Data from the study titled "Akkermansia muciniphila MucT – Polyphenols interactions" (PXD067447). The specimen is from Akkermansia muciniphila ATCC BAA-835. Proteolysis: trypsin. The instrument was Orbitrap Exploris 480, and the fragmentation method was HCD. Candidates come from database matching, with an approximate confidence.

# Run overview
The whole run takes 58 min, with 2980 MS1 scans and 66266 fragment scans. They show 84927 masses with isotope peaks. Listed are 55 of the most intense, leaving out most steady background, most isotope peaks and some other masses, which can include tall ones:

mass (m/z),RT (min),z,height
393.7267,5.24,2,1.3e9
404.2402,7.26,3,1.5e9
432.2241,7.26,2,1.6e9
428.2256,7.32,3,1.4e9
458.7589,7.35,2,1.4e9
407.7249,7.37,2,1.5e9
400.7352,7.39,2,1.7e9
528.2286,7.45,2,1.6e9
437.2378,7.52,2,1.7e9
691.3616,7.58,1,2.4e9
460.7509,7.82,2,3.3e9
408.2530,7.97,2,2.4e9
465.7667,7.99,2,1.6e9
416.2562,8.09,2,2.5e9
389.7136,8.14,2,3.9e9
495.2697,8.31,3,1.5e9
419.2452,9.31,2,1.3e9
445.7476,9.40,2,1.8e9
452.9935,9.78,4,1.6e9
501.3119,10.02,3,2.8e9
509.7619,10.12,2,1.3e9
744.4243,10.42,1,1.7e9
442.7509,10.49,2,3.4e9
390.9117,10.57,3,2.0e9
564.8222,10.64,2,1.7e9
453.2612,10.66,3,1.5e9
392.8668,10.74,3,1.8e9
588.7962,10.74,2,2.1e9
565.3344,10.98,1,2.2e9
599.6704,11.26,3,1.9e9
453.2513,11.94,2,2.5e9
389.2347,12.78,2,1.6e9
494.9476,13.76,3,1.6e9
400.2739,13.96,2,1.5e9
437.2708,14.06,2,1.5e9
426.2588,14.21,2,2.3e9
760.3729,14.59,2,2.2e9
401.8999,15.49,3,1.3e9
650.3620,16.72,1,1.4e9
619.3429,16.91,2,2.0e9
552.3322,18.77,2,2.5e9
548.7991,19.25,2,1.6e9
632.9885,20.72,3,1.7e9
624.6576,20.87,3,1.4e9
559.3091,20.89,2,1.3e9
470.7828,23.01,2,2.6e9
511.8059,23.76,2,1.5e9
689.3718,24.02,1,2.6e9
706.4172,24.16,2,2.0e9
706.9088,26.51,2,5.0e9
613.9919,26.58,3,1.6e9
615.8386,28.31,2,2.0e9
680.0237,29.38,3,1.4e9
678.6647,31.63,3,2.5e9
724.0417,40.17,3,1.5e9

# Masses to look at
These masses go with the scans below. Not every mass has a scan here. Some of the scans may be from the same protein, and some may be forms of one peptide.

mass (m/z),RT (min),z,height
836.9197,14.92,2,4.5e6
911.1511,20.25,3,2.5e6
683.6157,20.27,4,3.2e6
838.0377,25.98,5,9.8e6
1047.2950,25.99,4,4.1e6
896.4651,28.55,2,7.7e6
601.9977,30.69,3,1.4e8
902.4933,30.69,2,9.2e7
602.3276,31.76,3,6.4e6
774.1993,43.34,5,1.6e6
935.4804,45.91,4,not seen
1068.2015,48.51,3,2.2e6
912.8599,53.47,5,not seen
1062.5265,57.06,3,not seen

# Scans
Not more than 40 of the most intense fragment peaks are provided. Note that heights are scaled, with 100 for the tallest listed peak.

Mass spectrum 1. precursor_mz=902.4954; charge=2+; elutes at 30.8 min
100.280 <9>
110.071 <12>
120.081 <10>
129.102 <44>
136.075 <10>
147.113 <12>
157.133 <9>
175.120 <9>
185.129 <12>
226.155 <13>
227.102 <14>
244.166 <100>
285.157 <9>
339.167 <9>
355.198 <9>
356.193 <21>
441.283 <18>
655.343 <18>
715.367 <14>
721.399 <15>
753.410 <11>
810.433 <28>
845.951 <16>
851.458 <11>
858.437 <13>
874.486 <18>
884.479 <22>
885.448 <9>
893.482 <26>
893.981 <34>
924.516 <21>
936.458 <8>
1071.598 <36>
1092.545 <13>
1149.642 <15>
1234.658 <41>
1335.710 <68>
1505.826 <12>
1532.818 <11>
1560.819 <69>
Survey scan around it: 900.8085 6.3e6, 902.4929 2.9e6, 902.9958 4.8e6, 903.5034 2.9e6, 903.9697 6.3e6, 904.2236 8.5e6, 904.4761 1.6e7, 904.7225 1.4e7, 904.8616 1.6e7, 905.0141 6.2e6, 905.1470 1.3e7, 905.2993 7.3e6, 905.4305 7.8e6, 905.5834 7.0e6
Proposed sequence: LANGLTYFIRPNAEPK
Posterior probability: 99%
Protein: Peptidase M16 domain protein (Amuc_0576, B2UPD6)
Fragment ions:
- Imm-F, 120.081
- y1-H2O, 129.102
- Imm-Y, 136.075
- y1, 147.113
- a2, 157.133
- b2, 185.129
- y2-H2O, 226.155
- int EP, 227.102
- y2, 244.166
- int NGL, 285.157
- b4-NH3, 339.167
- y3-H2O, 355.198
- b4, 356.193
- y6, 655.343
- y13++, 753.410
- y14++, 810.433
- y15++, 845.951
- parent-H2O++, 893.482
- parent-NH3++, 893.981
- y9, 1071.598
- b10, 1149.642
- y10, 1234.658
- y11, 1335.710
- y13, 1505.826
- a14, 1532.818
- b14, 1560.819

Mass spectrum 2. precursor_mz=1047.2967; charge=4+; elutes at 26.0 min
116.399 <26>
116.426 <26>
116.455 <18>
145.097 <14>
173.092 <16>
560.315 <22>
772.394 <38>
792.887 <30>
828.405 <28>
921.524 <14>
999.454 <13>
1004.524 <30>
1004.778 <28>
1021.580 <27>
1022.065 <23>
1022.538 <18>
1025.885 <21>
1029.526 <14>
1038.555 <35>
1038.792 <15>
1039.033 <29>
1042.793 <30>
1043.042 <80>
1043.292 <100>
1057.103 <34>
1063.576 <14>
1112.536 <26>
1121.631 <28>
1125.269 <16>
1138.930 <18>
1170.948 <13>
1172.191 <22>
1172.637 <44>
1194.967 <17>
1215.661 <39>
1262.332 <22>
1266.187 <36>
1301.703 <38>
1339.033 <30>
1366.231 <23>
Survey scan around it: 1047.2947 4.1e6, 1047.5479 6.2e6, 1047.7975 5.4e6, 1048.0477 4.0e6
Proposed sequence: TATETTAHWITNKEATSTEASINIARPYVKKPDTVANR
Posterior probability: 90%
Protein: Peptidase M16 domain protein (Amuc_0576, B2UPD6)
Fragment ions:
- a2, 145.097
- b2, 173.092
- y5, 560.315
- y7, 772.394
- b14++, 792.887
- b15++, 828.405
- y16++, 921.524
- b9, 999.454
- y18++, 1021.580
- parent-H2O++++, 1042.793
- parent-NH3++++, 1043.042
- parent-NH3++++ isotope, 1043.292
- y19++, 1057.103
- b10, 1112.536
- y20++, 1121.631
- y30+++, 1125.269
- b31+++, 1138.930
- y31+++, 1170.948
- y22++, 1215.661
- y23++, 1266.187
- y24++, 1301.703
- y25++, 1366.231

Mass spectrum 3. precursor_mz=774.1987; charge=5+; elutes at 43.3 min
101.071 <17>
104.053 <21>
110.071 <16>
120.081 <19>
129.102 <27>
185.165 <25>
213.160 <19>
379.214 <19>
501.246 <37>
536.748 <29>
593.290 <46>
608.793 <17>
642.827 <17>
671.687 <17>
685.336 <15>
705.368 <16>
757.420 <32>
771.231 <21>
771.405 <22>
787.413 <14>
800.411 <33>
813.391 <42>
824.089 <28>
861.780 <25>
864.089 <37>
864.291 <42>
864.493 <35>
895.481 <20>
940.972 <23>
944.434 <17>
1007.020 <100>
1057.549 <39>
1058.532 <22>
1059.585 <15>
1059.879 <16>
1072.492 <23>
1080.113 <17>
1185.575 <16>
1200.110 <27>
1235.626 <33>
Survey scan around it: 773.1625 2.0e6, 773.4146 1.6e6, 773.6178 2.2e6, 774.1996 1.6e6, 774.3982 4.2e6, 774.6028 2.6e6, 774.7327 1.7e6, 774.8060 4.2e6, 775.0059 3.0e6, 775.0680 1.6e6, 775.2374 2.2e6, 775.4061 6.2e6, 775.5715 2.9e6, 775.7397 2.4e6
Proposed sequence: THYVPSQMQLVIAGDITPEQGKAWVEKYFGSMKK
Posterior probability: 90%
Protein: Peptidase M16 domain protein (Amuc_0576, B2UPD6)
Fragment ions:
- Imm-Q, 101.071
- Imm-M, 104.053
- Imm-H, 110.071
- Imm-F, 120.081
- y1-H2O, 129.102
- int LV-CO, 185.165
- int LV, 213.160
- b4, 501.246
- b9++, 536.748
- b10++, 593.290
- b11++, 642.827
- y17+++, 671.687
- b6, 685.336
- y18+++, 705.368
- y21+++, 800.411
- b7, 813.391
- y22+++, 824.089
- y23+++, 861.780
- b8, 944.434
- y17++, 1007.020
- y18++, 1057.549
- b9, 1072.492
- b10, 1185.575
- y21++, 1200.110
- y22++, 1235.626

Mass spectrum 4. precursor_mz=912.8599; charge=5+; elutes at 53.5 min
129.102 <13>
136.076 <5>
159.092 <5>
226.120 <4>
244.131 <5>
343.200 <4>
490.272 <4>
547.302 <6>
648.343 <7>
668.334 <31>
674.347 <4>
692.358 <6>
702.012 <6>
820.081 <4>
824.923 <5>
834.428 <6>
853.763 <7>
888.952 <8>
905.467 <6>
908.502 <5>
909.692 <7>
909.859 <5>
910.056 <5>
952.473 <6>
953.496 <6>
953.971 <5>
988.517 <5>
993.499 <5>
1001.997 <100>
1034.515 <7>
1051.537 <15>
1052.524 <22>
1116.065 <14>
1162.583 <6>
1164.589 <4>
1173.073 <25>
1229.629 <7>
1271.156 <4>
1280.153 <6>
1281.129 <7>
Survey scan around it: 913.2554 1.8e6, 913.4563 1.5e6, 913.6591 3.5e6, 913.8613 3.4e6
Proposed sequence: NKVFTTPQEDWAISREVVENLTPEQCQAALKEAWTGAFPR
Posterior probability: 90%
Protein: a variant or close relative of Peptidase M16 domain protein (Amuc_0576, B2UPD6)
Fragment ions:
- Imm-W, 159.092
- b2-NH3, 226.120
- y4, 490.272
- y5, 547.302
- y6, 648.343
- y18+++, 668.334
- b6-NH3, 674.347
- y19+++, 702.012
- y15++, 824.923
- y7, 834.428
- y23+++, 853.763
- y16++, 888.952
- y8, 905.467
- y18-NH3++, 993.499
- y18++, 1001.997
- y9, 1034.515
- y19++, 1052.524
- y10, 1162.583
- b22-NH3++, 1271.156
- y23++, 1280.153

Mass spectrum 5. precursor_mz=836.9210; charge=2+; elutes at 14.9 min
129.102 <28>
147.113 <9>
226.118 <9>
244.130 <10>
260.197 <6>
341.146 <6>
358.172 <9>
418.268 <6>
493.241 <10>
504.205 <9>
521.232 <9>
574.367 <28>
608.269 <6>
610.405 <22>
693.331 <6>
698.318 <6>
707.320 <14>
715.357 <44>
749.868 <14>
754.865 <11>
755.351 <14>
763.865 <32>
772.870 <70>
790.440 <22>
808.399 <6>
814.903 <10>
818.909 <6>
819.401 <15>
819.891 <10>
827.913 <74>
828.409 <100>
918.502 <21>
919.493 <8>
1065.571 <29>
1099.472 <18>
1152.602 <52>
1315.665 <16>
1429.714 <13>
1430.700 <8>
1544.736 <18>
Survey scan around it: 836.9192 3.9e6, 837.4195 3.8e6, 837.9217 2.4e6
Proposed sequence: KDNYSFQTDRGTLK
Posterior probability: 99%
Protein: Peptidase M16 domain protein (Amuc_0576, B2UPD6)
Fragment ions:
- y1-H2O, 129.102
- y1, 147.113
- b2-H2O, 226.118
- b2, 244.130
- y2, 260.197
- b3-NH3, 341.146
- b3, 358.172
- y4, 418.268
- a4, 493.241
- b4-NH3, 504.205
- b4, 521.232
- y5, 574.367
- b5, 608.269
- b12-H2O++, 698.318
- b12++, 707.320
- y12++, 715.357
- b13-H2O++, 754.865
- b13-NH3++, 755.351
- b13++, 763.865
- y13++, 772.870
- y7, 790.440
- parent-H2O++, 827.913
- parent-NH3++, 828.409
- y8, 918.502
- y9, 1065.571
- b9, 1099.472
- y10, 1152.602
- y11, 1315.665
- y12, 1429.714
- y13, 1544.736

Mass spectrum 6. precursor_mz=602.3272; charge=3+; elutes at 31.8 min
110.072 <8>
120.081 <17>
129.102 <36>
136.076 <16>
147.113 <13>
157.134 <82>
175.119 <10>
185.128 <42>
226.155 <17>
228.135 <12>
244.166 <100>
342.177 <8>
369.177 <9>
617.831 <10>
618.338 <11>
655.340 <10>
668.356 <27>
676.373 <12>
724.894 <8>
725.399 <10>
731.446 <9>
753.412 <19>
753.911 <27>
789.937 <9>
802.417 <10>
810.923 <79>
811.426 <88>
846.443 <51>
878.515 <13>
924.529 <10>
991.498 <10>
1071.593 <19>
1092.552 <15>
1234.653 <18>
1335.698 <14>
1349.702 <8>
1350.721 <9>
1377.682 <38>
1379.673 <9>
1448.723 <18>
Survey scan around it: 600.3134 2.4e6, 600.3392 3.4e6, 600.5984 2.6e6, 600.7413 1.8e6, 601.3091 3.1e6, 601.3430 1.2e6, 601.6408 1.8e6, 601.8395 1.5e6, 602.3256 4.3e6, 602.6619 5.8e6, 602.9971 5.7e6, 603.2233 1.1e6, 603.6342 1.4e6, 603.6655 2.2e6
Against scan 1, this peptide measures about 0.98 Da heavier. The peaks in common include scan 1's b2, y1, y2, y6, y9, y10, y11 and y13++. Moved by the same mass, divided by the ion's charge: scan 1's y14++ to 810.923, y15++ to 846.443.
Proposed sequence: LAN(deam)GLTYFIRPNAEPK
Posterior probability: 98%
Protein: Peptidase M16 domain protein (Amuc_0576, B2UPD6)
Fragment ions:
- Imm-F, 120.081
- y1-H2O, 129.102
- Imm-Y, 136.076
- y1, 147.113
- a2, 157.134
- b2, 185.128
- y2-H2O, 226.155
- y2, 244.166
- y10++, 617.831
- y10++ isotope, 618.338
- y6, 655.340
- y11++, 668.356
- y12++, 724.894
- y12++ isotope, 725.399
- y13++, 753.412
- y13++ isotope, 753.911
- y14-NH3++, 802.417
- y14++, 810.923
- y14++ isotope, 811.426
- y15++, 846.443
- y8, 924.529
- y9, 1071.593
- y10, 1234.653
- y11, 1335.698

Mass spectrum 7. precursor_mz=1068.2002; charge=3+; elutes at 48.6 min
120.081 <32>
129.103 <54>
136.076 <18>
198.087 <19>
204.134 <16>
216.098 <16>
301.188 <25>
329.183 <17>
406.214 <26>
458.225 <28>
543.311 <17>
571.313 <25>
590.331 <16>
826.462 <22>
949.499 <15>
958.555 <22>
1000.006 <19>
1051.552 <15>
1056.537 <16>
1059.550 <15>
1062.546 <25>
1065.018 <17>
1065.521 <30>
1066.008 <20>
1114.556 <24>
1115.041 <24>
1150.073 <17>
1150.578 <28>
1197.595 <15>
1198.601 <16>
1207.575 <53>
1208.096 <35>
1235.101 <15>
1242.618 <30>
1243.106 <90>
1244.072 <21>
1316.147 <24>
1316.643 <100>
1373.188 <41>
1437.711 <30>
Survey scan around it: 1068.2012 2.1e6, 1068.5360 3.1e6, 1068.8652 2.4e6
Proposed sequence: ASGLELFANAVMNGGGLKDHSNDELAAIMAGK via the M+1 peak
Posterior probability: 75%
Other contenders: ASGLELFAGAVM(ox)NGGGLK(ac)DHSNDELAAIMAGK [15%]
Another sequence also explains some of the peaks.
Protein: Peptidase M16 domain protein (Amuc_0576, B2UPD6), if the peptide is right
Fragment ions, assuming the first:
- Imm-F, 120.081
- y1-H2O, 129.103
- b3-H2O, 198.087
- y2, 204.134
- b3, 216.098
- a4, 301.188
- b4, 329.183
- y4, 406.214
- b5, 458.225
- b6, 571.313
- y6, 590.331
- b11-NH3, 1056.537
- y21++, 1065.018
- y21++ isotope, 1065.521
- y22++, 1114.556
- y23++, 1150.073
- y23++ isotope, 1150.578
- y24-NH3++, 1198.601
- y25++, 1242.618
- y26++, 1316.147
- y26++ isotope, 1316.643

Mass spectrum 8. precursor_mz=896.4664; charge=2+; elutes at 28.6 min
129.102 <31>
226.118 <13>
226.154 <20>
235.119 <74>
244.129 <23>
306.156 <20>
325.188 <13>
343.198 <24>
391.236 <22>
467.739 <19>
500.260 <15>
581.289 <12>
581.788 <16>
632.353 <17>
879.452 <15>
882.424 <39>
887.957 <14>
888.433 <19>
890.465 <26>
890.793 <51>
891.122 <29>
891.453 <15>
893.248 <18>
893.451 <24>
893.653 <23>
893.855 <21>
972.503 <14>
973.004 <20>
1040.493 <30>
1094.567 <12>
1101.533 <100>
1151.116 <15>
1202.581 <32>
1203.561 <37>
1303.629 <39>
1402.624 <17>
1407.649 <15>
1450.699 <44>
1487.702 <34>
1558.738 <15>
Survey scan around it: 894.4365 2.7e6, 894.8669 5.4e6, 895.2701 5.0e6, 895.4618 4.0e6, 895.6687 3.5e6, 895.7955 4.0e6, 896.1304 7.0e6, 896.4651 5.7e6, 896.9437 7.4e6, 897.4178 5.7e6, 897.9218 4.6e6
Proposed sequence: NKVFTTPQEDWAISR
Posterior probability: 90%
Protein: a variant or close relative of Peptidase M16 domain protein (Amuc_0576, B2UPD6)
Fragment ions:
- b2-NH3, 226.118
- b3-NH3, 325.188
- y5, 632.353
- y9, 1101.533
- y10, 1202.581
- y11, 1303.629
- y12, 1450.699

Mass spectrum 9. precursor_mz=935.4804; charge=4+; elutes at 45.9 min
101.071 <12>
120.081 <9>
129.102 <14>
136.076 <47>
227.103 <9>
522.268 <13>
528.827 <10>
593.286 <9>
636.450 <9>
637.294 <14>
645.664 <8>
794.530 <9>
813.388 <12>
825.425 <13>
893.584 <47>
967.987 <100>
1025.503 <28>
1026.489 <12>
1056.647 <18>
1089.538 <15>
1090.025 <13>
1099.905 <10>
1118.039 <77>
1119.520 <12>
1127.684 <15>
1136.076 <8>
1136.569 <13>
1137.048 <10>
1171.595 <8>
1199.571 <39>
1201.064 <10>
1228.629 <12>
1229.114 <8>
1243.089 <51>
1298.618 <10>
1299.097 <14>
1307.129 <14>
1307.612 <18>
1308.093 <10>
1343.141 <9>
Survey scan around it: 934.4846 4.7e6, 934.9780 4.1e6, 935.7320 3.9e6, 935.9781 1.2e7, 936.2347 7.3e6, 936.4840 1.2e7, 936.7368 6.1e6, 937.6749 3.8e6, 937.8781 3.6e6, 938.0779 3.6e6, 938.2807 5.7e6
Compared with scan 3, the neutral mass is about 128.06 Da lighter. Shared peaks include that scan's b7 and b10++. Shifted by that mass, divided by the ion's charge: that scan's y21++ to 1136.076 (y20++ here), y22++ to 1171.595 (y21++ here).
Proposed sequence: THYVPSQMQLVIAGDITPEQGKAWVEKYFGSMK
Posterior probability: 60%
Other contenders: another sequence or form [40%]
Protein: Peptidase M16 domain protein (Amuc_0576, B2UPD6), if the peptide is right
Fragment ions:
- Imm-Q, 101.071
- Imm-F, 120.081
- y1-H2O, 129.102
- Imm-Y, 136.076
- b10++, 593.286
- b7, 813.388
- b18-NH3++, 967.987
- y20++, 1136.076
- y20++ isotope, 1136.569
- y21++, 1171.595

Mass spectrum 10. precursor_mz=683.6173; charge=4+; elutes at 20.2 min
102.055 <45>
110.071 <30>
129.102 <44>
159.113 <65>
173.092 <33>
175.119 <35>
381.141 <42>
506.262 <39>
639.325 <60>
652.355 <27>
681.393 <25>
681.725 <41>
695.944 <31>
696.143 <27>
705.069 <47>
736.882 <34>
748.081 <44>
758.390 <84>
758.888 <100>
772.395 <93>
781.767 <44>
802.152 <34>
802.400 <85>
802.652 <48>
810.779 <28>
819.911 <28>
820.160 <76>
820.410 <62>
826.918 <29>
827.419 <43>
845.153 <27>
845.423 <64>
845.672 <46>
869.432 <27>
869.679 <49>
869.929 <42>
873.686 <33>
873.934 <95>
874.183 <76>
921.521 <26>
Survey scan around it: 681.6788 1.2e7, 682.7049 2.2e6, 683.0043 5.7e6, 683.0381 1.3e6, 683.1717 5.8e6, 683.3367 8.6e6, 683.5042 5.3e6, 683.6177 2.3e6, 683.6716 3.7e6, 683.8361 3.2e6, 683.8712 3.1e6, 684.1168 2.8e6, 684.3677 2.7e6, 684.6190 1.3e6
Proposed sequence: EATSTEASINIARPYVKKPDTVANR
Posterior probability: 90%
Protein: Peptidase M16 domain protein (Amuc_0576, B2UPD6)
Fragment ions:
- a1, 102.055
- a2, 173.092
- y1, 175.119
- y18+++, 681.393
- y18+++ isotope, 681.725
- y19+++, 705.069
- y20+++, 748.081
- b21+++, 758.390
- y7, 772.395
- y21+++, 781.767
- y22+++, 810.779
- y16++, 921.521

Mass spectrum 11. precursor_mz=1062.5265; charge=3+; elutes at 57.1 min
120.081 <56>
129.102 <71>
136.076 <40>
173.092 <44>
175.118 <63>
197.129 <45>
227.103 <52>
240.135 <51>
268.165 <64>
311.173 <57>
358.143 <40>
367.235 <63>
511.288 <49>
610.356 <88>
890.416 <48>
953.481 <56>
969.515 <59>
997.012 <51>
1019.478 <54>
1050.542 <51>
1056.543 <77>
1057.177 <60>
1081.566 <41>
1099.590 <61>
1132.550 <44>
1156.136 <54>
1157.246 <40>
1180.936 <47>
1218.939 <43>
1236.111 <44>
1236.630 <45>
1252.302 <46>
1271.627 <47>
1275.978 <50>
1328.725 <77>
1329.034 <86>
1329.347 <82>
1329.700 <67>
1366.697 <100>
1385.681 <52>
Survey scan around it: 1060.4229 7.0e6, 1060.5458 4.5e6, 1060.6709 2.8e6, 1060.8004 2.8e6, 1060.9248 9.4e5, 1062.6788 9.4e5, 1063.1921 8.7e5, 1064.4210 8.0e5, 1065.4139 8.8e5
Proposed sequence: ESTVDLAFTIMRDFADGALLEESAIDAER
Posterior probability: 55%
Other contenders: another sequence or form [45%]
Fragment ions:
- Imm-F, 120.081
- y1, 175.118
- y8, 890.416
- y9, 1019.478
- y10, 1132.550

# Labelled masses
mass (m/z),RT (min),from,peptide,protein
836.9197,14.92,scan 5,KDNYSFQTDRGTLK,Peptidase M16 domain protein (B2UPD6)
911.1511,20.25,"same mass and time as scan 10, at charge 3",EATSTEASINIARPYVKKPDTVANR,Peptidase M16 domain protein (B2UPD6)
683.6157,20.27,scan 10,EATSTEASINIARPYVKKPDTVANR,Peptidase M16 domain protein (B2UPD6)
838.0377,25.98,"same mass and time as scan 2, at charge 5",TATETTAHWITNKEATSTEASINIARPYVKKPDTVANR,Peptidase M16 domain protein (B2UPD6)
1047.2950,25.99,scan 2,TATETTAHWITNKEATSTEASINIARPYVKKPDTVANR,Peptidase M16 domain protein (B2UPD6)
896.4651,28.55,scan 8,NKVFTTPQEDWAISR,a variant or close relative of Peptidase M16 domain protein (B2UPD6)
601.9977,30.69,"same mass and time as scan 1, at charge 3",LANGLTYFIRPNAEPK,Peptidase M16 domain protein (B2UPD6)
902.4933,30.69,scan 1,LANGLTYFIRPNAEPK,Peptidase M16 domain protein (B2UPD6)
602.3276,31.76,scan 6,LAN(deam)GLTYFIRPNAEPK,Peptidase M16 domain protein (B2UPD6)
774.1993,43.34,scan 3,THYVPSQMQLVIAGDITPEQGKAWVEKYFGSMKK,Peptidase M16 domain protein (B2UPD6)
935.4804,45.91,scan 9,THYVPSQMQLVIAGDITPEQGKAWVEKYFGSMK (uncertain),"Peptidase M16 domain protein (B2UPD6), if the peptide is right"
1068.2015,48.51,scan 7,ASGLELFANAVMNGGGLKDHSNDELAAIMAGK via the M+1 peak (uncertain),"Peptidase M16 domain protein (B2UPD6), if the peptide is right"
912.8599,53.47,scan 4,NKVFTTPQEDWAISREVVENLTPEQCQAALKEAWTGAFPR,a variant or close relative of Peptidase M16 domain protein (B2UPD6)
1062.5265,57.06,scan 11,ESTVDLAFTIMRDFADGALLEESAIDAER (uncertain),-

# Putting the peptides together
- Scans 1, 2, 3, 4, 5, 6, 8 and 10: 7 peptides of Peptidase M16 domain protein (Amuc_0576, B2UPD6) or of its close relatives. Scans 7 and 9 may belong here too.